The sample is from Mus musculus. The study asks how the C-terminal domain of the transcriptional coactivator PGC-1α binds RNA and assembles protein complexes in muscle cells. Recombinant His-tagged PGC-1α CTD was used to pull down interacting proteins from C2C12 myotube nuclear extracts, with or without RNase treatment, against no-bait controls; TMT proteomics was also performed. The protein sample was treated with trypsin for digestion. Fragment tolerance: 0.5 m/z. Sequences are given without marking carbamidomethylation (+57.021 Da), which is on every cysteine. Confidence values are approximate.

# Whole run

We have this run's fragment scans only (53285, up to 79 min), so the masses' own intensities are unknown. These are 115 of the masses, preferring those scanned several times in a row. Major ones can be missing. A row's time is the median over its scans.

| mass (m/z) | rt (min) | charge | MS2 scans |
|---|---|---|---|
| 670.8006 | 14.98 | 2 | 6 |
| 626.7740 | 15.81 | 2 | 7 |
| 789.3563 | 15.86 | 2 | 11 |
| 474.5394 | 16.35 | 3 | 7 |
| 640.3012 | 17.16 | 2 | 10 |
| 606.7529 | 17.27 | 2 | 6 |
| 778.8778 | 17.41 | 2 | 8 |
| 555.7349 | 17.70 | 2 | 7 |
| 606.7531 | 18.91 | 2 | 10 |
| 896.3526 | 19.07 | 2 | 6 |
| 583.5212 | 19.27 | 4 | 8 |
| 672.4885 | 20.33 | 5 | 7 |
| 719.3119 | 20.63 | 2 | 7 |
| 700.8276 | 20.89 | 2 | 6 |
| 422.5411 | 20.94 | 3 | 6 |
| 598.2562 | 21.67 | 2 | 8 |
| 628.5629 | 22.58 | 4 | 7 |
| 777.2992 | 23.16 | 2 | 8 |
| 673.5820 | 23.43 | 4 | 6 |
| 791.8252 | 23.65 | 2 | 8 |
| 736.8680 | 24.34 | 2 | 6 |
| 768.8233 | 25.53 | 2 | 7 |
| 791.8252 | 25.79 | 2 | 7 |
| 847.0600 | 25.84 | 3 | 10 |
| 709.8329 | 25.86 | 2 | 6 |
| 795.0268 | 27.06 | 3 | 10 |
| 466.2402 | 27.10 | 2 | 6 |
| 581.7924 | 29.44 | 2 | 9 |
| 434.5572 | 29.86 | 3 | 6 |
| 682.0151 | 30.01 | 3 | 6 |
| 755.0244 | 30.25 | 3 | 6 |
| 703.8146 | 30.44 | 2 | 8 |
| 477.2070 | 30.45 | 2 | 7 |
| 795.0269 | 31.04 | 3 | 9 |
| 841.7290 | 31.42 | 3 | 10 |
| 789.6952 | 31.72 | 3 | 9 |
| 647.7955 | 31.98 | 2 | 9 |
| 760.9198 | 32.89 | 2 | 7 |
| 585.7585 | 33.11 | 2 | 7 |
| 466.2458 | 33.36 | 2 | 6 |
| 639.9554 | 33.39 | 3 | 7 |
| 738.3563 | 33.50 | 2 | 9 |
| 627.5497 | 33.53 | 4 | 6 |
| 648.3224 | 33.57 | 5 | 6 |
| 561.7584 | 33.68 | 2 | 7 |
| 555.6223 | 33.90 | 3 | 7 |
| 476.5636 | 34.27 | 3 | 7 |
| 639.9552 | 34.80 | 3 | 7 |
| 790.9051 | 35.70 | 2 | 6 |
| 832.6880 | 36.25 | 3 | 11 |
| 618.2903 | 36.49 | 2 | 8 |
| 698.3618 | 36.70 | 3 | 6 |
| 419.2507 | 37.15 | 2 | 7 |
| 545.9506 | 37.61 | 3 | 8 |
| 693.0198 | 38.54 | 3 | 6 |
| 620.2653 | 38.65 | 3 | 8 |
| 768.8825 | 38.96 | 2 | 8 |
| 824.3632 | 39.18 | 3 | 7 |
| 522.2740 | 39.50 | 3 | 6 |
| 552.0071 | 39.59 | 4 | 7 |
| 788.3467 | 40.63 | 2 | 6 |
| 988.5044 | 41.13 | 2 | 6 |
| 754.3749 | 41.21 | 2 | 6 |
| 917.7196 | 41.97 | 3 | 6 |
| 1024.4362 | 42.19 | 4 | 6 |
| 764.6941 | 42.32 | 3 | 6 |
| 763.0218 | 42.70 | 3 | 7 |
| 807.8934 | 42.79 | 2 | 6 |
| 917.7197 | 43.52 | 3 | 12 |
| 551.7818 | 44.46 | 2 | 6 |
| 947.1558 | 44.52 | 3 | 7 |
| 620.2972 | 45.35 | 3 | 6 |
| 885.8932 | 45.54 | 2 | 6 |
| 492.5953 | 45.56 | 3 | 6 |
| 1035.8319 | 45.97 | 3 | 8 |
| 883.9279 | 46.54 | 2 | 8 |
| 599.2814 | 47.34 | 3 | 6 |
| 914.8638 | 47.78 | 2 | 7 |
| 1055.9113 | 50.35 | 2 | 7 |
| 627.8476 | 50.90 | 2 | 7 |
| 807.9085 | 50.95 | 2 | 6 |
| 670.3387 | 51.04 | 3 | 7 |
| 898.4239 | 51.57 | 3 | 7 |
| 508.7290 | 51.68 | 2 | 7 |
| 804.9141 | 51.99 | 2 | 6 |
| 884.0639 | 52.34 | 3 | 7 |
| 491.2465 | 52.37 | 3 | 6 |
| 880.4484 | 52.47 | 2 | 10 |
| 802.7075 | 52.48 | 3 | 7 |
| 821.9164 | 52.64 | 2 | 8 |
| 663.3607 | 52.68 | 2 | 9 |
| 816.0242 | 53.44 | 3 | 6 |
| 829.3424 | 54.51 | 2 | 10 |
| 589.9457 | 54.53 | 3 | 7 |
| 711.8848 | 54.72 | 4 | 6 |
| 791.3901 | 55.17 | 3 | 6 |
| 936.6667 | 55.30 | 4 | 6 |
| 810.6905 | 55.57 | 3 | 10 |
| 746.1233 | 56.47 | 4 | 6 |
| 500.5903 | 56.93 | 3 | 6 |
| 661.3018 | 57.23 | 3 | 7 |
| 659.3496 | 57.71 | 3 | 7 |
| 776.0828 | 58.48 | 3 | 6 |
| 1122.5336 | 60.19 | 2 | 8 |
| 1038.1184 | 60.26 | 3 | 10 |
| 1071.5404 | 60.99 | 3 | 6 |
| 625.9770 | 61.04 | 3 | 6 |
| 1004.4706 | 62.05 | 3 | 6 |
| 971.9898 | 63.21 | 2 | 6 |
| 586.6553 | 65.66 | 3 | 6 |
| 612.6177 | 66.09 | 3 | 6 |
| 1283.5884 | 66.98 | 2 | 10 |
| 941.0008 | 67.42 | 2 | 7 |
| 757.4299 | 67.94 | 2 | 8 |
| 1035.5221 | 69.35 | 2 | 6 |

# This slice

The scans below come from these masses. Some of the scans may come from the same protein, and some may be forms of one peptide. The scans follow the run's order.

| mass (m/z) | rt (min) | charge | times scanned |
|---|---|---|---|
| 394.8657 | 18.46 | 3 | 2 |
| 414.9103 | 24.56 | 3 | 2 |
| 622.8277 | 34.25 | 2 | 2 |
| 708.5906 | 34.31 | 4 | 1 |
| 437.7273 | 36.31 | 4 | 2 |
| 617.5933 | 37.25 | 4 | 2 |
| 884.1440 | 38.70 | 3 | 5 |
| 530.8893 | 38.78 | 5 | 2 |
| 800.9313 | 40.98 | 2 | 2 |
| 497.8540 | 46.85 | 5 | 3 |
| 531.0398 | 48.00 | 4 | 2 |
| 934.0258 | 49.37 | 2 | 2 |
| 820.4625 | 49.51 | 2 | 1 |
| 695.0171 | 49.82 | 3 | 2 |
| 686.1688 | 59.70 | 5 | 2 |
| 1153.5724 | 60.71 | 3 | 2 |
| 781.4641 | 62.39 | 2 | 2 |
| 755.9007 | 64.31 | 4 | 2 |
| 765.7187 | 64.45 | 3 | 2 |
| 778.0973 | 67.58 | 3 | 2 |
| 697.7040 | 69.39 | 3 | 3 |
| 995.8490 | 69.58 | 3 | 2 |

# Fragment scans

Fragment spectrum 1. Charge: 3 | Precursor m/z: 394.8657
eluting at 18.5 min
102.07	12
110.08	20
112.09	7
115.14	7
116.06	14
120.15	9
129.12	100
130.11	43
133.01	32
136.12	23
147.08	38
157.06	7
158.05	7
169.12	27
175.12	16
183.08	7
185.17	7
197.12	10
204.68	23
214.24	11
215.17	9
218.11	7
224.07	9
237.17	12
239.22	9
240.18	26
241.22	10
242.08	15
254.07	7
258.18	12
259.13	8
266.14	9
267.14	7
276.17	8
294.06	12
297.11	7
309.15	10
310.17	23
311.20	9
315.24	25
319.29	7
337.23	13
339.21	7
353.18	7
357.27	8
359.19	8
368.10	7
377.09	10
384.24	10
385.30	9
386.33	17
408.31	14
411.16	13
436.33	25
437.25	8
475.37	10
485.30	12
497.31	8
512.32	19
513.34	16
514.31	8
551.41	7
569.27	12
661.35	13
Ion assignments: 147.08 (y1 +K), 310.17 (y2 +Y), 411.16 (y3 +T), 512.32 (y4 +T), 569.27 (y5 +G), 258.18 (b2 +EK), 129.12 (y1-H2O), 102.07 (a1), 136.12 (immonium Y)
First choice: EKPVCGTTYK (probable)

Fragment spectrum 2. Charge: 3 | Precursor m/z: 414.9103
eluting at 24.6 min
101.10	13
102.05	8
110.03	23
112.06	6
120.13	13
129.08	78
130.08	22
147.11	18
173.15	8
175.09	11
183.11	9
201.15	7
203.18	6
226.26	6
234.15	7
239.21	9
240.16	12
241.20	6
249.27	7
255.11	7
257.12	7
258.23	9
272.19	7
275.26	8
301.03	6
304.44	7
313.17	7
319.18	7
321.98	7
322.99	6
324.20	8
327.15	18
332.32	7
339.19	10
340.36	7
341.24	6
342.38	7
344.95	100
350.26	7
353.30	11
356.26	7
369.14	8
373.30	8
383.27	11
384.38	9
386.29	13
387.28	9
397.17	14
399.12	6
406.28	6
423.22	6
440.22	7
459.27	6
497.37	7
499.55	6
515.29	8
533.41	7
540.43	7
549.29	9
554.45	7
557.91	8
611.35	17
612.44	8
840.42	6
Ion assignments: 147.11 (y1 +K), 275.26 (y2 +K), 533.41 (y4 +EE), 557.91 (y9(2+)), 129.08 (b2 +GA), 497.37 (b5 +VRL), 249.27 (b5(2+)), 611.35 (b6 +N), 258.23 (y2-NH3), 386.29 (y3-H2O), 515.29 (y4-H2O), 240.16 (b5-H2O(2+)), 101.10 (a2), 612.44 (b6 iso1)
First choice: GAVRLNVEEKK (secure)

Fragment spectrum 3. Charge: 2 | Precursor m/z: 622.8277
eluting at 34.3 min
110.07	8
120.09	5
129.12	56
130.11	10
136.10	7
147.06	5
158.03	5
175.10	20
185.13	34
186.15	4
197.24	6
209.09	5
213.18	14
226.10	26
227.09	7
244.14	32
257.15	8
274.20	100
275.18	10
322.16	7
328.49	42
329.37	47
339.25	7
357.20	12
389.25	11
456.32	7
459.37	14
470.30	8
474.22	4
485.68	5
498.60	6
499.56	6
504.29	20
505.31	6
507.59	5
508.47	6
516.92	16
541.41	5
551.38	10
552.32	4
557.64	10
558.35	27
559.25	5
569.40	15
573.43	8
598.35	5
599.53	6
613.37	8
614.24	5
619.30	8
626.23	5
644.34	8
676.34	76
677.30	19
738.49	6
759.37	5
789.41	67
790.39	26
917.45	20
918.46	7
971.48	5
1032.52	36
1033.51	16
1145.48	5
Ion assignments: 175.10 (y1 +R), 274.20 (y2 +V), 389.25 (y3 +D), 504.29 (y4 +D), 619.30 (y5 +D), 676.34 (y6 +G), 789.41 (y7 +L), 917.45 (y8 +K), 459.37 (y8(2+)), 1032.52 (y9 +D), 516.92 (y9(2+)), 1145.48 (y10 +L), 573.43 (y10(2+)), 213.18 (b2 +VL), 456.32 (b4 +DK), 569.40 (b5 +L), 971.48 (b9), 158.03 (y1-NH3), 257.15 (y2-NH3), 551.38 (b5-H2O), 185.13 (a2), 541.41 (a5), 505.31 (y4 iso1), 677.30 (y6 iso1), 790.39 (y7 iso1), 918.46 (y8 iso1), 1033.51 (y9 iso1)
First choice: VLDKLGDDDVR (secure)

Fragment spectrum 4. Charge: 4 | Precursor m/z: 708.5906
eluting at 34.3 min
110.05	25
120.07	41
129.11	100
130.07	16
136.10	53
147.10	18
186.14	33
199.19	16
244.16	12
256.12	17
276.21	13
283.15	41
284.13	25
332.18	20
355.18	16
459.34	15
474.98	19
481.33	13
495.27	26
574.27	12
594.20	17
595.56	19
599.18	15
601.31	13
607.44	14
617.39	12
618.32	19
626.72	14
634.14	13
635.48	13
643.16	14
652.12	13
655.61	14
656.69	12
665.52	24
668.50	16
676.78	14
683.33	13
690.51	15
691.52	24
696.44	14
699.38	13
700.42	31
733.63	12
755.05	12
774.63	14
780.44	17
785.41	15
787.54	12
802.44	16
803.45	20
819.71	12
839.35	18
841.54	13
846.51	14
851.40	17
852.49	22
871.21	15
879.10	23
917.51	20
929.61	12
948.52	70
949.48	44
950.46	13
Ion assignments: 147.10 (y1 +K), 332.18 (y3 +GQ), 495.27 (y4 +Y), 594.20 (y5 +V), 780.44 (y7 +DA), 851.40 (y8 +A), 948.52 (y9 +P), 635.48 (b12(2+)), 129.11 (y1-H2O), 283.15 (a2), 110.05 (immonium H), 120.07 (immonium F), 136.10 (immonium Y), 949.48 (y9 iso1)
First choice: FYGKNSSYAHGGLDSNGKPADAVYGQK (secure)

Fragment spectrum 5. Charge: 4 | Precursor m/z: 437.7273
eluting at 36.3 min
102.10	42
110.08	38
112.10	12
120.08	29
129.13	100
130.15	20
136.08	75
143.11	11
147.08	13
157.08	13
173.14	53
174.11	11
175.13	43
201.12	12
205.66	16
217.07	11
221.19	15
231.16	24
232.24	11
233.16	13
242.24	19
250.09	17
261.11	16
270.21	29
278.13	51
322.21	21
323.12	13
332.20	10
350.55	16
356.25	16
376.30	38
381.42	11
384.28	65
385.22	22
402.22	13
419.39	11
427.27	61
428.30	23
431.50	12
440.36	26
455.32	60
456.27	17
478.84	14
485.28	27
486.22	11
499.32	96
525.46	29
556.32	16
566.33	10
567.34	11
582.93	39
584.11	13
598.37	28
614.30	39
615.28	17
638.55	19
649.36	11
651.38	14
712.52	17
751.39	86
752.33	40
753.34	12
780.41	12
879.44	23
Ion assignments: 175.13 (y1 +R), 322.21 (y2 +F), 485.28 (y3 +Y), 614.30 (y4 +E), 751.39 (y5 +H), 376.30 (y5(2+)), 879.44 (y6 +K), 440.36 (y6(2+)), 582.93 (y9(2+) +DGL), 270.21 (b2 +RI), 384.28 (b3 +N), 455.32 (b4 +A), 499.32 (b9(2+)), 157.08 (y1-H2O), 566.33 (b5-H2O), 567.34 (b5-NH3), 129.13 (a1), 242.24 (a2), 356.25 (a3), 556.32 (a5), 110.08 (immonium H), 120.08 (immonium F), 136.08 (immonium Y), 385.22 (b3 iso1), 456.27 (b4 iso1), 486.22 (y3 iso1), 615.28 (y4 iso1), 752.33 (y5 iso1)
First choice: RINAEDGLKHEYFR (secure)

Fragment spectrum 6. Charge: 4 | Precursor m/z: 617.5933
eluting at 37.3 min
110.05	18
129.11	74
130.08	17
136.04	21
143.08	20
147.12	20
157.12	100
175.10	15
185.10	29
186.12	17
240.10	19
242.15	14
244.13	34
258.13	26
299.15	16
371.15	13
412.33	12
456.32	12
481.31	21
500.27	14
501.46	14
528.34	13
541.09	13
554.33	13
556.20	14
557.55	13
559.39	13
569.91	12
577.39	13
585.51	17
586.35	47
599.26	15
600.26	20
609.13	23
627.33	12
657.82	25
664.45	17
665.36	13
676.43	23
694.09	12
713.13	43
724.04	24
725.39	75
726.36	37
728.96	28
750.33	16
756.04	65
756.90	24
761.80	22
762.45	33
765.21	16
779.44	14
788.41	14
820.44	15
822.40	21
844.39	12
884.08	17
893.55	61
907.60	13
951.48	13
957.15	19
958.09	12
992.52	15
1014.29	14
Ion assignments: nothing assigned
First choice: no reliable match

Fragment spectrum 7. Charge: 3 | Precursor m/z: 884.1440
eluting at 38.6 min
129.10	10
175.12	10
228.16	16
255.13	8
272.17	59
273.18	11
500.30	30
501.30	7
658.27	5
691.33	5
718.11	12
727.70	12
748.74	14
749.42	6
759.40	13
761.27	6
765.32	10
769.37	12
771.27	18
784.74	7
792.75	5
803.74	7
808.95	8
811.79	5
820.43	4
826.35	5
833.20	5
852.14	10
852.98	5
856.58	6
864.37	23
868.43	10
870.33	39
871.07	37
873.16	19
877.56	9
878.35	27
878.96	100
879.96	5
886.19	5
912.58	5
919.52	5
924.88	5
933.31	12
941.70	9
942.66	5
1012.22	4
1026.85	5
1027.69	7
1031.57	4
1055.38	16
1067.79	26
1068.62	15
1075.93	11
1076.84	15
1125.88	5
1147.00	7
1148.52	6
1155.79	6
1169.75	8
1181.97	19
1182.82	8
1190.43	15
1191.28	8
Ion assignments: 175.12 (y1 +R), 272.17 (y2 +P), 500.30 (y4 +VE), 769.37 (y7 +PGD), 761.27 (y14(2+)), 1155.79 (y21(2+)), 228.16 (b2 +IN), 748.74 (b13(2+)), 941.70 (b17(2+)), 1075.93 (b20(2+) +PGD), 718.11 (b20(3+)), 1125.88 (b21(2+) +V), 1190.43 (b22(2+) +E), 255.13 (y2-NH3), 868.43 (b16-H2O(2+) or b16-NH3(2+)), 878.35 (precursor-H2O(3+)), 501.30 (y4 iso1)
First choice: INIPPQRGPRPIREAGEPGDVEPR (probable)

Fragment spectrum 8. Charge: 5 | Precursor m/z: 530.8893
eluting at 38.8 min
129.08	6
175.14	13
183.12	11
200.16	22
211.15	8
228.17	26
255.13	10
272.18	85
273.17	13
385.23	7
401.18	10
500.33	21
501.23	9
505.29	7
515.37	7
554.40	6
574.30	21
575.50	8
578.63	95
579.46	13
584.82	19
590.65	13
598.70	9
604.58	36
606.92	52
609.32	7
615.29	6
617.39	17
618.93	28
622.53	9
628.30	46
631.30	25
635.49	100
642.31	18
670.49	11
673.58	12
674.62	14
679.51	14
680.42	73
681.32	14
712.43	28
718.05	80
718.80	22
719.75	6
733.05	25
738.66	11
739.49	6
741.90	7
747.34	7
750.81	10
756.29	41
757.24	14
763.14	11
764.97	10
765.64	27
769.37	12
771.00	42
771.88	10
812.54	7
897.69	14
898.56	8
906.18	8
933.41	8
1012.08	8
Same neutral mass as scan 7, in a different charge state and at about the same time. The peaks in common include scan 7's b2, b20(3+), y1, y2, y4 and y7.
Ion assignments: 175.14 (y1 +R), 272.18 (y2 +P), 401.18 (y3 +E), 500.33 (y4 +V), 615.29 (y5 +D), 769.37 (y7 +PG), 385.23 (y7(2+)), 578.63 (y11(2+)), 738.66 (y20(3+)), 771.00 (y21(3+) +P), 228.17 (b2 +IN), 670.49 (b12(2+)), 628.30 (b17(3+)), 718.05 (b20(3+) +PGD), 255.13 (y2-NH3), 211.15 (b2-NH3), 200.16 (a2), 501.23 (y4 iso1)
First choice: INIPPQRGPRPIREAGEPGDVEPR (secure)

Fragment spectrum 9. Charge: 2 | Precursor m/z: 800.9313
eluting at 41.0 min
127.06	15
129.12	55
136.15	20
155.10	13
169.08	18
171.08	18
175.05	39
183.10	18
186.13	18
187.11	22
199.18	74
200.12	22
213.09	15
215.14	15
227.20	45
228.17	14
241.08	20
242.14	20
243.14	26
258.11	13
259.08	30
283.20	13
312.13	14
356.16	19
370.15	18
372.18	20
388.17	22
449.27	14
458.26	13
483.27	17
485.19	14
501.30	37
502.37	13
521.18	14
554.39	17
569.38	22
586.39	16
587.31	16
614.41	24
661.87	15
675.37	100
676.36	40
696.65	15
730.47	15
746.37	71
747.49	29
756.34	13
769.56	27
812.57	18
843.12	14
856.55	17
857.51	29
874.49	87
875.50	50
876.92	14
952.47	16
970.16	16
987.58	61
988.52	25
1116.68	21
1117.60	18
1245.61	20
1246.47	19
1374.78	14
Ion assignments: 175.05 (y1 +R), 675.37 (y6), 746.37 (y7 +A), 874.49 (y8 +Q), 987.58 (y9 +I), 1116.68 (y10 +E), 1245.61 (y11 +E), 1374.78 (y12 +E), 227.20 (b2 +LL), 356.16 (b3 +E), 485.19 (b4 +E), 614.41 (b5 +E), 857.51 (y8-NH3), 199.18 (a2), 586.39 (a5), 676.36 (y6 iso1), 747.49 (y7 iso1), 875.50 (y8 iso1), 988.52 (y9 iso1), 1117.60 (y10 iso1), 1246.47 (y11 iso1)
First choice: LLEEEIQAPTSSKR (secure)

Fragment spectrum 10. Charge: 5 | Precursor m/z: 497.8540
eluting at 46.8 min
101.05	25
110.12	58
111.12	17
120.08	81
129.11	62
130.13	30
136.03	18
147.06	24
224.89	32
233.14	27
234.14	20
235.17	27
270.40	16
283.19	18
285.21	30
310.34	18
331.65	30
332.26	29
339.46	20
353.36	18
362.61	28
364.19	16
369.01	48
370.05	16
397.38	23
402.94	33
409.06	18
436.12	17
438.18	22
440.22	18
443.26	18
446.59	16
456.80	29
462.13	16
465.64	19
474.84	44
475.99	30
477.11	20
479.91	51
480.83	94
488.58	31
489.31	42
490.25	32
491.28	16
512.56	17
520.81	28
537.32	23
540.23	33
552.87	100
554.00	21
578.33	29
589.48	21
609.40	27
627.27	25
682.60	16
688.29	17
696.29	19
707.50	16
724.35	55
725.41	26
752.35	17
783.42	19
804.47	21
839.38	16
Ion assignments: 147.06 (y1 +K), 627.27 (y5), 724.35 (y6 +P), 540.23 (b4), 752.35 (b6 +PD), 839.38 (b7 +S), 488.58 (b8(2+) +H), 552.87 (b9(2+) +Q), 129.11 (y1-H2O), 110.12 (immonium H), 120.08 (immonium F), 725.41 (y6 iso1)
First choice: M(+15.99)VRHPDSHQLFIGNLPHEVDK (secure)

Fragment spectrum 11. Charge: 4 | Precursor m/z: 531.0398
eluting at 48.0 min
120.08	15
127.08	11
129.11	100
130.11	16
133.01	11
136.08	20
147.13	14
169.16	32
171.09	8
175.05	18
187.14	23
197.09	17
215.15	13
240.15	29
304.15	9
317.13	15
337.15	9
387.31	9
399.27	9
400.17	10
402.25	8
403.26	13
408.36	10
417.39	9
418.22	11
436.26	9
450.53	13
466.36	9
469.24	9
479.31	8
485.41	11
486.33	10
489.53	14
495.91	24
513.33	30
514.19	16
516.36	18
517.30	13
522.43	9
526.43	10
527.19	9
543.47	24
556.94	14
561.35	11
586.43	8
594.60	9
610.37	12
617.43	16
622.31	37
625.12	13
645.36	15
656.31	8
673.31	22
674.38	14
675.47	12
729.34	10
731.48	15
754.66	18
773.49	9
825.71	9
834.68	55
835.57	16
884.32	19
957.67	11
Ion assignments: 175.05 (y1 +R), 304.15 (y2 +E), 403.26 (y3 +V), 516.36 (y4 +I), 645.36 (y5 +E), 773.49 (y6 +K), 957.67 (y8 +AL), 543.47 (y9(2+) +K), 625.12 (y10(2+) +Y), 754.66 (y13(2+) +GTT), 834.68 (y14(2+) +C), 884.32 (y15(2+) +V), 622.31 (y16(3+) +P), 240.15 (b2-H2O), 337.15 (b3-H2O), 436.26 (b4-H2O), 136.08 (immonium Y)
First choice: EKPVCGTTYKALKEIVER (secure)

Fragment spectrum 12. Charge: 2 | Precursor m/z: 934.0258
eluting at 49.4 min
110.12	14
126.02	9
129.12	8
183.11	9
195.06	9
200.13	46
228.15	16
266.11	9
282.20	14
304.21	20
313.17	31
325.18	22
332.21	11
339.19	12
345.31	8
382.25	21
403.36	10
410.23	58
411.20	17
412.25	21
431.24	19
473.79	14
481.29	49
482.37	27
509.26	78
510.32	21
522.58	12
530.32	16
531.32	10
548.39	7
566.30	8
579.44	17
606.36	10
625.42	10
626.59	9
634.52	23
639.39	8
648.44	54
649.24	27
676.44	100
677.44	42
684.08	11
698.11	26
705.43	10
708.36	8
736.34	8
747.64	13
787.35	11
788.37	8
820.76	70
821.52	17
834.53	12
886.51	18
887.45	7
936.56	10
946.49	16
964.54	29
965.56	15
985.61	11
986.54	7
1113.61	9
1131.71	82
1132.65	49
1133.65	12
Ion assignments: 345.31 (y3 +VVK), 482.37 (y4 +H), 579.44 (y5 +P), 676.44 (y6 +P), 834.53 (y8 +GT), 1131.71 (y11 +PVT), 820.76 (y17(2+)), 228.15 (b2 +NL), 325.18 (b3 +P), 509.26 (b5 +PS), 566.30 (b6 +G), 736.34 (b8 +AV), 129.12 (y1-H2O), 548.39 (b6-H2O), 200.13 (a2), 481.29 (a5), 708.36 (a8), 110.12 (immonium H), 510.32 (b5 iso1), 677.44 (y6 iso1), 1132.65 (y11 iso1)
First choice: NLPPSGAVPVTGTPPHVVK (secure)

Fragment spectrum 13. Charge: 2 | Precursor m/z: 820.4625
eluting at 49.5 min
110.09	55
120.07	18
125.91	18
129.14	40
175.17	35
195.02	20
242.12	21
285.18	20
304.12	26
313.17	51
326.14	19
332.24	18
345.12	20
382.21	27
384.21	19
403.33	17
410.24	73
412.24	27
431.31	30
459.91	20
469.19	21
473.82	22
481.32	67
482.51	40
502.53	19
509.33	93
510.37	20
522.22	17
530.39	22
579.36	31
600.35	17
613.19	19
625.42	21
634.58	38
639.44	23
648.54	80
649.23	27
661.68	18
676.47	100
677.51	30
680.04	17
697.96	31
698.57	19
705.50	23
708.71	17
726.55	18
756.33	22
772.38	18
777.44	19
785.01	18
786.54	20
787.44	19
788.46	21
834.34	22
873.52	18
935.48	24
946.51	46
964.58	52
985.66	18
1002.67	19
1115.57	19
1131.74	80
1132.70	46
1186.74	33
Against scan 12, the neutral mass is about 227.13 Da lighter. Shared peaks include scan 12's y5, y6 and y11. Moved by the same mass: scan 12's b8 to 509.33 (b6 here).
Ion assignments: 579.36 (y5), 676.47 (y6 +P), 777.44 (y7 +T), 935.48 (y9 +TG), 1131.74 (y11 +PV), 680.04 (y14(2+) +GAV), 195.02 (b2 +PP), 410.24 (b5 +SGA), 509.33 (b6 +V), 705.50 (b8 +PV), 964.58 (b11 +TGT), 648.54 (b14(2+) +PPH), 697.96 (b15(2+) +V), 129.14 (y1-H2O), 788.46 (b9-H2O), 946.51 (b11-H2O), 382.21 (a5), 481.32 (a6), 110.09 (immonium H), 510.37 (b6 iso1), 677.51 (y6 iso1), 1132.70 (y11 iso1)
First choice: PPSGAVPVTGTPPHVVK (secure)

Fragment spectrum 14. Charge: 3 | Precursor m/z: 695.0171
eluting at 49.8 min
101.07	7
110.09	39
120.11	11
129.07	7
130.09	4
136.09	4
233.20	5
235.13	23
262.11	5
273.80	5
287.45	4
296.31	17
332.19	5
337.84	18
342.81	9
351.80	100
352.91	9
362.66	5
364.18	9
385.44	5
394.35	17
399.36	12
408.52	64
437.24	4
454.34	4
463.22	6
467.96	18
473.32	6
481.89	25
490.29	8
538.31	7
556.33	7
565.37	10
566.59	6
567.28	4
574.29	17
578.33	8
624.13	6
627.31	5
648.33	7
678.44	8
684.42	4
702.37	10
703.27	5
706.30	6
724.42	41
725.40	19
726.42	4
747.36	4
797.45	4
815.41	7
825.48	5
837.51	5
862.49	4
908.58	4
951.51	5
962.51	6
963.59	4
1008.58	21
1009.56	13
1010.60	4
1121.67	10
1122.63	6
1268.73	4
Relative to scan 10, this peptide measures about 402.20 Da lighter. The peaks in common include that scan's y5 and y6. Shifted by that mass, divided by the ion's charge: scan 10's b7 to 437.24 (b4 here), b9(2+) to 351.80 (b6(2+) here).
Ion assignments: 262.11 (y2 +DK), 490.29 (y4 +EV), 627.31 (y5 +H), 724.42 (y6 +P), 837.51 (y7 +L), 951.51 (y8 +N), 1008.58 (y9 +G), 1121.67 (y10 +I), 1268.73 (y11 +F), 235.13 (b2 +HP), 437.24 (b4 +DS), 574.29 (b5 +H), 702.37 (b6 +Q), 351.80 (b6(2+)), 815.41 (b7 +L), 408.52 (b7(2+)), 962.51 (b8 +F), 481.89 (b8(2+)), 538.31 (b9(2+) +I), 129.07 (y1-H2O), 473.32 (y4-NH3), 332.19 (b3-H2O), 556.33 (b5-H2O), 684.42 (b6-H2O), 342.81 (b6-H2O(2+)), 399.36 (b7-H2O(2+)), 110.09 (immonium H), 120.11 (immonium F), 703.27 (b6 iso1), 725.40 (y6 iso1), 963.59 (b8 iso1), 1009.56 (y9 iso1), 1122.63 (y10 iso1)
First choice: HPDSHQLFIGNLPHEVDK (secure)

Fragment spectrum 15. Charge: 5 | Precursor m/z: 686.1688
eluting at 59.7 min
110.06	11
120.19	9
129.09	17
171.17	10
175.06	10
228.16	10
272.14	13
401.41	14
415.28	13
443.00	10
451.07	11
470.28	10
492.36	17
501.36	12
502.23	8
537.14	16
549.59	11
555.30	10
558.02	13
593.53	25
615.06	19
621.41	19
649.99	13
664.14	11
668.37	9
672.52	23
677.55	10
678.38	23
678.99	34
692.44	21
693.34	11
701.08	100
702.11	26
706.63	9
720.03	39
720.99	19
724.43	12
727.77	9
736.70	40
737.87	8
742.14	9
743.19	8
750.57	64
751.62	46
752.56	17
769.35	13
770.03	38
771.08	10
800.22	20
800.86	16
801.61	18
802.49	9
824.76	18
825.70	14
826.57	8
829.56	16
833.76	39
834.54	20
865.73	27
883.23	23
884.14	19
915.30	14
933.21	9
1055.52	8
Ion assignments: 175.06 (y1 +R), 649.99 (y11(2+)), 678.38 (y12(2+) +G), 865.73 (y15(2+) +QVM(+15.99)), 915.30 (y16(2+) +V), 621.41 (b5), 692.44 (b6 +A), 829.56 (b7 +H), 415.28 (b7(2+)), 451.07 (b8(2+) +A), 501.36 (b9(2+) +T), 558.02 (b10(2+) +L), 615.06 (b11(2+) +N), 672.52 (b12(2+) +D), 701.08 (b13(2+) +G), 750.57 (b14(2+) +V), 800.22 (b15(2+) +V), 1055.52 (y9-NH3), 110.06 (immonium H), 693.34 (b6 iso1)
First choice: IRHVDAHATLNDGVVVQVM(+15.99)GLLSNNNQALRR (secure)

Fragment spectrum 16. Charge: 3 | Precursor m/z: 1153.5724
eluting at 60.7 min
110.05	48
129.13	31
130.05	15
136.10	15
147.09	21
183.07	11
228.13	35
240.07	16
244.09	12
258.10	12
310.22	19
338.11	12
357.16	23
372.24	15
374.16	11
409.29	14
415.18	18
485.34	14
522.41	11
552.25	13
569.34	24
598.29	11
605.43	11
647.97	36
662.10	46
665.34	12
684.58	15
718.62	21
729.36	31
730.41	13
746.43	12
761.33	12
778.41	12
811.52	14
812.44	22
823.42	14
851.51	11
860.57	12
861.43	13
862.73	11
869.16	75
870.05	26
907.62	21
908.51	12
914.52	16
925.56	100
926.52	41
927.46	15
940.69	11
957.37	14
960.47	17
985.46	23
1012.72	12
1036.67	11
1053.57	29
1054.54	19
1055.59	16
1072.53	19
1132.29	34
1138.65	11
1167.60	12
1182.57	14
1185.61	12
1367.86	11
Compared with scan 1, the neutral mass is about 2276.12 Da heavier. The peaks in common include scan 1's y1, y2 and y5.
Ion assignments: 147.09 (y1 +K), 310.22 (y2 +Y), 569.34 (y5 +GTT), 729.36 (y6 +C), 1053.57 (y9 +KPV), 1182.57 (y10 +E), 1367.86 (y12 +GK), 684.58 (y12(2+)), 1012.72 (y17(2+)), 228.13 (b2 +LN), 357.16 (b3 +E), 485.34 (b4 +Q), 914.52 (b7 +YEH), 985.46 (b8 +A), 1072.53 (b9 +S), 1185.61 (b10 +I), 662.10 (b11(2+) +H), 718.62 (b12(2+) +L), 811.52 (b13(2+) +W), 869.16 (b14(2+) +D), 129.13 (y1-H2O), 552.25 (y5-NH3), 1167.60 (b10-H2O), 925.56 (y8 or b15(2+)), 110.05 (immonium H), 136.10 (immonium Y), 730.41 (y6 iso1)
First choice: LNEQYEHASIHLWDLLEGKEKPVCGTTYK (secure)

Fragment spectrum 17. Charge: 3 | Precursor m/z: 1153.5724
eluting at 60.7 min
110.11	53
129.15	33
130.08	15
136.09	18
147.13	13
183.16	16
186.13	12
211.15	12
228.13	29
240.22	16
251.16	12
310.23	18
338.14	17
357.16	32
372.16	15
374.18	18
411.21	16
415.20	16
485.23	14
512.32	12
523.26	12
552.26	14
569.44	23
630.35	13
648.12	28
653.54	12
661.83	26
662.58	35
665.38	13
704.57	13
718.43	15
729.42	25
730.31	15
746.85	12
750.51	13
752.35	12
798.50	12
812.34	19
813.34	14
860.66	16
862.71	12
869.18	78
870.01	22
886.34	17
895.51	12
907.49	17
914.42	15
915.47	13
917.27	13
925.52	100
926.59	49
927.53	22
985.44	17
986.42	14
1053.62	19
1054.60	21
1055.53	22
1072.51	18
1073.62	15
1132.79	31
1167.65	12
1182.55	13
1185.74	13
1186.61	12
Same precursor as scan 16 and at about the same time. Recurring here: scan 16's b11(2+), b12(2+), b14(2+), y1, y2, y6, y9 and y10.
Ion assignments: 147.13 (y1 +K), 310.23 (y2 +Y), 411.21 (y3 +T), 512.32 (y4 +T), 729.42 (y6 +CG), 925.52 (y8 +PV), 1053.62 (y9 +K), 1182.55 (y10 +E), 228.13 (b2 +LN), 357.16 (b3 +E), 485.23 (b4 +Q), 914.42 (b7 +YEH), 985.44 (b8 +A), 1072.51 (b9 +S), 661.83 (b11(2+) +IH), 718.43 (b12(2+) +L), 869.18 (b14(2+) +WD), 129.15 (y1-H2O), 552.26 (y5-NH3), 907.49 (y8-H2O), 211.15 (b2-NH3), 630.35 (b5-H2O), 1055.53 (b9-NH3), 1167.65 (b10-H2O), 110.11 (immonium H), 136.09 (immonium Y), 730.31 (y6 iso1), 926.59 (y8 iso1), 986.42 (b8 iso1), 1073.62 (b9 iso1)
First choice: LNEQYEHASIHLWDLLEGKEKPVCGTTYK (secure)

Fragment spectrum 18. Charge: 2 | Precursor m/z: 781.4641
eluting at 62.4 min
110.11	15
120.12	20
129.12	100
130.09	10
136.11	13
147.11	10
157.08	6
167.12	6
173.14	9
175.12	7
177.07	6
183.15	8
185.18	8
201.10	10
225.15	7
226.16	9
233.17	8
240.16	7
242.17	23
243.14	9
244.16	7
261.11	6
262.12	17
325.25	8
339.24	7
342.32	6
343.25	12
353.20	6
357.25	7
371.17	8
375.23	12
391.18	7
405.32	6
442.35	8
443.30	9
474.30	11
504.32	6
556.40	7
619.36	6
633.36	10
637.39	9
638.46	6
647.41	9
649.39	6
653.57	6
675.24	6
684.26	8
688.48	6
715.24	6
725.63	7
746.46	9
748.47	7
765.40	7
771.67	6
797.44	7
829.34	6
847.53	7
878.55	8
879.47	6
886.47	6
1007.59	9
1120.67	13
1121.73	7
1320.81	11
Ion assignments: 147.11 (y1 +K), 262.12 (y2 +D), 375.23 (y3 +L), 474.30 (y4 +V), 637.39 (y5 +Y), 765.40 (y6 +Q), 878.55 (y7 +L), 1007.59 (y8 +E), 504.32 (y8(2+)), 1120.67 (y9 +L), 1320.81 (y11 +TV), 242.17 (b2 +LK), 343.25 (b3 +T), 442.35 (b4 +V), 797.44 (b7 +LEL), 129.12 (y1-H2O), 357.25 (y3-H2O), 619.36 (y5-H2O), 748.47 (y6-NH3), 225.15 (b2-NH3), 325.25 (b3-H2O), 136.11 (immonium Y), 1121.73 (y9 iso1)
First choice: LKTVLELQYVLDK (secure)

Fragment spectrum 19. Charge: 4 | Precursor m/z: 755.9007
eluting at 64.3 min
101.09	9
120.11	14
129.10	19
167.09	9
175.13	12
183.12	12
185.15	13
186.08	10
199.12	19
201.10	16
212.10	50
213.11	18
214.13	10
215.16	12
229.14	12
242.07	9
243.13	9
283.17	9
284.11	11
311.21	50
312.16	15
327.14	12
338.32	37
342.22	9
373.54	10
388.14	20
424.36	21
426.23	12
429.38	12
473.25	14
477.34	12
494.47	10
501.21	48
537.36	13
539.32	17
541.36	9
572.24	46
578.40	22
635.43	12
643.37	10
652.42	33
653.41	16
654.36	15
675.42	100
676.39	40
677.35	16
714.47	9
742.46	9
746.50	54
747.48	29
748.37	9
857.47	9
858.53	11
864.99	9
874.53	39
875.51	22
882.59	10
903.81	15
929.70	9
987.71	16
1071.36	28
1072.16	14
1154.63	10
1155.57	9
Compared with scan 9, the neutral mass is about 1419.73 Da heavier. Shared peaks include scan 9's y1, y6, y7 and y8.
Ion assignments: 175.13 (y1 +R), 477.34 (y4 +SSK), 578.40 (y5 +T), 675.42 (y6 +P), 338.32 (y6(2+)), 746.50 (y7 +A), 874.53 (y8 +Q), 494.47 (y9(2+) +I), 864.99 (y15(2+)), 929.70 (y16(2+) +E), 1071.36 (y19(2+) +PAD), 229.14 (b2 +ID), 539.32 (b5 +PNV), 652.42 (b6 +L), 857.47 (y8-NH3), 635.43 (b6-NH3), 201.10 (a2), 653.41 (b6 iso1), 676.39 (y6 iso1), 875.51 (y8 iso1)
First choice: IDPNVLLDPADEKLLEEEIQAPTSSKR (secure)

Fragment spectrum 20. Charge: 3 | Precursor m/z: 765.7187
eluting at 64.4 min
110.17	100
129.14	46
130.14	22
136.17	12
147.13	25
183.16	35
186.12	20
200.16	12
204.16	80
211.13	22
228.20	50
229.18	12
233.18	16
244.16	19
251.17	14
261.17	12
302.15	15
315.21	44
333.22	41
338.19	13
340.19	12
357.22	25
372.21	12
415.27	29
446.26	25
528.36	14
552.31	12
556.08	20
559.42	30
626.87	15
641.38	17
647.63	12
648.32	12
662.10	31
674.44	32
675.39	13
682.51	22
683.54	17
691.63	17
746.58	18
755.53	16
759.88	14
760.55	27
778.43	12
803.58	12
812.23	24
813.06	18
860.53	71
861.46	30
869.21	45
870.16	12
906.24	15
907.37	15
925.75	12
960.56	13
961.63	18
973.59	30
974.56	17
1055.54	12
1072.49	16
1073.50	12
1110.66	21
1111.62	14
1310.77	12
Against scan 16, this peptide measures about 1163.56 Da lighter. Recurring here: scan 16's b2, b3, b9, b11(2+), b14(2+) and y1. Shifted by that mass: scan 16's y12 to 204.16 (y2 here).
Ion assignments: 147.13 (y1 +K), 204.16 (y2 +G), 333.22 (y3 +E), 446.26 (y4 +L), 559.42 (y5 +L), 674.44 (y6 +D), 860.53 (y7 +W), 973.59 (y8 +L), 1110.66 (y9 +H), 556.08 (y9(2+)), 1310.77 (y11 +SI), 691.63 (y12(2+) +A), 906.24 (y15(2+) +YEH), 228.20 (b2 +LN), 357.22 (b3 +E), 648.32 (b5 +QY), 1072.49 (b9), 662.10 (b11(2+) +IH), 869.21 (b14(2+) +LWD), 925.75 (b15(2+) +L), 129.14 (y1-H2O), 186.12 (y2-H2O), 315.21 (y3-H2O), 682.51 (y12-H2O(2+)), 211.13 (b2-NH3), 340.19 (b3-NH3), 1055.54 (b9-NH3), 200.16 (a2), 110.17 (immonium H), 136.17 (immonium Y), 675.39 (y6 iso1), 861.46 (y7 iso1), 974.56 (y8 iso1), 1073.50 (b9 iso1), 1111.62 (y9 iso1)
First choice: LNEQYEHASIHLWDLLEGK (secure)

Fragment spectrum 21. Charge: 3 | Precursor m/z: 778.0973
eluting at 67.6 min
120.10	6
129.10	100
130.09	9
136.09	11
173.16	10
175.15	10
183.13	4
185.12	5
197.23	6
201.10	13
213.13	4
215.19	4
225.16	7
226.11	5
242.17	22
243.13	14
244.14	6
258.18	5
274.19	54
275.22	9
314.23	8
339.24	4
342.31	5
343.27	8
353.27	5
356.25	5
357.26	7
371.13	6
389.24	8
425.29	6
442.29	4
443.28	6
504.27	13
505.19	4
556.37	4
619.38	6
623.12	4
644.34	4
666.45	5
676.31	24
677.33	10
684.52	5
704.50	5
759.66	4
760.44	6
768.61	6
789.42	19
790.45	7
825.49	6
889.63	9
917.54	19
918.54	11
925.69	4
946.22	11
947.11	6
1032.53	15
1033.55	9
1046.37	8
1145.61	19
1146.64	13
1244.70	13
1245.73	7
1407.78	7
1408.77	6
Compared with scan 18, this peptide measures about 770.36 Da heavier. Recurring here: scan 18's b2, b3 and b4. Moved by the same mass: that scan's y1 to 917.54 (y8 here), y2 to 1032.53 (y9 here), y3 to 1145.61 (y10 here), y4 to 1244.70 (y11 here), y5 to 1407.78 (y12 here).
Ion assignments: 175.15 (y1 +R), 274.19 (y2 +V), 389.24 (y3 +D), 504.27 (y4 +D), 619.38 (y5 +D), 676.31 (y6 +G), 789.42 (y7 +L), 917.54 (y8 +K), 1032.53 (y9 +D), 1145.61 (y10 +L), 1244.70 (y11 +V), 623.12 (y11(2+)), 1407.78 (y12 +Y), 704.50 (y12(2+)), 768.61 (y13(2+) +Q), 889.63 (y15(2+) +EL), 946.22 (y16(2+) +L), 1046.37 (y18(2+) +TV), 242.17 (b2 +LK), 343.27 (b3 +T), 442.29 (b4 +V), 684.52 (b6 +LE), 925.69 (b8 +LQ), 225.16 (b2-NH3), 425.29 (b4-NH3), 666.45 (b6-H2O), 136.09 (immonium Y), 505.19 (y4 iso1), 677.33 (y6 iso1), 790.45 (y7 iso1), 918.54 (y8 iso1), 1033.55 (y9 iso1), 1146.64 (y10 iso1), 1245.73 (y11 iso1), 1408.77 (y12 iso1)
First choice: LKTVLELQYVLDKLGDDDVR (secure)

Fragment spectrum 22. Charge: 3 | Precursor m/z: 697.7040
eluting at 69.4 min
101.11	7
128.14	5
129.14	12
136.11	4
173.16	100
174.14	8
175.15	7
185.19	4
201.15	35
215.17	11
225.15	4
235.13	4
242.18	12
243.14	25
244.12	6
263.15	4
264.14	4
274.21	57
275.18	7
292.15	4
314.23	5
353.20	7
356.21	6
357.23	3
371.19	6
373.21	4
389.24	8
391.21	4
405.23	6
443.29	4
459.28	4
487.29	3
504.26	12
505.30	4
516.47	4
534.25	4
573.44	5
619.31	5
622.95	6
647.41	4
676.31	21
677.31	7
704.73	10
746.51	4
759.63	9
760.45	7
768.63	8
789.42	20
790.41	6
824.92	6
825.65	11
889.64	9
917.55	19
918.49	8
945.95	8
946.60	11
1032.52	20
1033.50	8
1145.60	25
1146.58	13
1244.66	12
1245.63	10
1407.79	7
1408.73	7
Compared with scan 21, this peptide measures about 241.18 Da lighter. Recurring here: scan 21's y10, y11, y11(2+), y12, y12(2+), y13(2+), y15(2+) and y16(2+). Shifted by that mass: scan 21's b4 to 201.15 (b2 here), b6 to 443.29 (b4 here).
Ion assignments: 274.21 (y2 +VR), 389.24 (y3 +D), 504.26 (y4 +D), 619.31 (y5 +D), 676.31 (y6 +G), 789.42 (y7 +L), 917.55 (y8 +K), 459.28 (y8(2+)), 1032.52 (y9 +D), 1145.60 (y10 +L), 573.44 (y10(2+)), 1244.66 (y11 +V), 622.95 (y11(2+)), 1407.79 (y12 +Y), 704.73 (y12(2+)), 768.63 (y13(2+) +Q), 824.92 (y14(2+) +L), 889.64 (y15(2+) +E), 945.95 (y16(2+) +L), 201.15 (b2 +TV), 314.23 (b3 +L), 443.29 (b4 +E), 946.60 (b8), 371.19 (y3-H2O), 487.29 (y4-NH3), 759.63 (y13-H2O(2+)), 173.16 (a2), 136.11 (immonium Y), 505.30 (y4 iso1), 677.31 (y6 iso1), 790.41 (y7 iso1), 918.49 (y8 iso1), 1033.50 (y9 iso1), 1146.58 (y10 iso1), 1245.63 (y11 iso1), 1408.73 (y12 iso1)
First choice: TVLELQYVLDKLGDDDVR (secure)

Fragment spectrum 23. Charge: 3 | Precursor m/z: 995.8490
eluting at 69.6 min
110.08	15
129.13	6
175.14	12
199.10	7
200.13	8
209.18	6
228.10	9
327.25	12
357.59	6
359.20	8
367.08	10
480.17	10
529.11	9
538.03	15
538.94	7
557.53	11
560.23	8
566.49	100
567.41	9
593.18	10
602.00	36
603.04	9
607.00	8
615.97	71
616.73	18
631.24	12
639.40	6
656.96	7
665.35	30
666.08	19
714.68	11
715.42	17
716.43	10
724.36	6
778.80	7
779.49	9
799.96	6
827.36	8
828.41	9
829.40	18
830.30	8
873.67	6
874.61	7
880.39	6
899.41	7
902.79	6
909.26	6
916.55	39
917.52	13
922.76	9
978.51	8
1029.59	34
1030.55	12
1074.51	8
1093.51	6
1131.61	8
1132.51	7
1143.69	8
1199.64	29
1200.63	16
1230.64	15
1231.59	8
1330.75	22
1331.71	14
Ion assignments: 175.14 (y1 +R), 359.20 (y3 +AL), 715.42 (y6 +NNQ), 829.40 (y7 +N), 916.55 (y8 +S), 1029.59 (y9 +L), 1199.64 (y11 +GL), 1330.75 (y12 +M), 666.08 (y12(2+)), 560.23 (b5), 631.24 (b6 +A), 480.17 (b9(2+) +TLN), 1074.51 (b10 +D), 538.03 (b10(2+)), 1131.61 (b11 +G), 566.49 (b11(2+)), 1230.64 (b12 +V), 615.97 (b12(2+)), 665.35 (b13(2+) +V), 778.80 (b15(2+) +VQ), 922.76 (b18(2+) +VMG), 899.41 (y8-NH3), 827.36 (b8-H2O), 209.18 (a2), 110.08 (immonium H), 716.43 (y6 iso1), 830.30 (y7 iso1), 917.52 (y8 iso1), 1030.55 (y9 iso1), 1132.51 (b11 iso1), 1200.63 (y11 iso1), 1231.59 (b12 iso1), 1331.71 (y12 iso1)
First choice: HVDAHATLNDGVVVQVMGLLSNNNQALR (secure)

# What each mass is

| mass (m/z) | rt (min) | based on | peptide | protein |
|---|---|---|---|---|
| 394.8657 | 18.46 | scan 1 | EKPVCGTTYK | Caprin1 |
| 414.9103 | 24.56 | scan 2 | GAVRLNVEEKK | G3bp1 |
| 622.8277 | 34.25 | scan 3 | VLDKLGDDDVR | Caprin1 |
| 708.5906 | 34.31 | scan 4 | FYGKNSSYAHGGLDSNGKPADAVYGQK | G3bp1 |
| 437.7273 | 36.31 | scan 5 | RINAEDGLKHEYFR | Cdk11b |
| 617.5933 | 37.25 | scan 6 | no label | - |
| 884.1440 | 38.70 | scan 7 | INIPPQRGPRPIREAGEPGDVEPR | G3bp1 |
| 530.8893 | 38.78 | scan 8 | INIPPQRGPRPIREAGEPGDVEPR | G3bp1 |
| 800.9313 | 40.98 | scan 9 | LLEEEIQAPTSSKR | Paf1 |
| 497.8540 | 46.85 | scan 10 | M(+15.99)VRHPDSHQLFIGNLPHEVDK | G3bp1 |
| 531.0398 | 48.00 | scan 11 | EKPVCGTTYKALKEIVER | Caprin1 |
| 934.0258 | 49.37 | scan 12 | NLPPSGAVPVTGTPPHVVK | G3bp1 |
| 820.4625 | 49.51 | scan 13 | PPSGAVPVTGTPPHVVK | G3bp1 |
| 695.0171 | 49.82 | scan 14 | HPDSHQLFIGNLPHEVDK | G3bp1 |
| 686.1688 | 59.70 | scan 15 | IRHVDAHATLNDGVVVQVM(+15.99)GLLSNNNQALRR | G3bp1 |
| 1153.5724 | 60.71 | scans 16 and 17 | LNEQYEHASIHLWDLLEGKEKPVCGTTYK | Caprin1 |
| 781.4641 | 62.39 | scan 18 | LKTVLELQYVLDK | Caprin1 |
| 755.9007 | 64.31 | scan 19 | IDPNVLLDPADEKLLEEEIQAPTSSKR | Paf1 |
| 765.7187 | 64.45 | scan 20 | LNEQYEHASIHLWDLLEGK | Caprin1 |
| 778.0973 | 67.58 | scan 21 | LKTVLELQYVLDKLGDDDVR | Caprin1 |
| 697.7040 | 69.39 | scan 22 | TVLELQYVLDKLGDDDVR | Caprin1 |
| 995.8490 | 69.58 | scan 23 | HVDAHATLNDGVVVQVMGLLSNNNQALR | G3bp1 |

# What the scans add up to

- Scans 1, 3, 11, 16, 17, 18, 20, 21 and 22: 8 peptides of Caprin-1 (Caprin1, Q60865). These scans cover residues 144-163 and 201-237 of its 707 residues.
- Scans 2, 4, 7, 8, 10, 12, 13, 14, 15 and 23: 9 peptides of Ras GTPase-activating protein-binding protein 1 (G3bp1, P97855). These scans cover residues 33-59, 77-107, 256-274, 306-329, 331-351 and 402-412 of its 465 residues.
- Scans 9 and 19: 2 peptides of RNA polymerase II-associated factor 1 homolog (Paf1, Q8K2T8). These scans cover residues 94-120 of its 535 residues.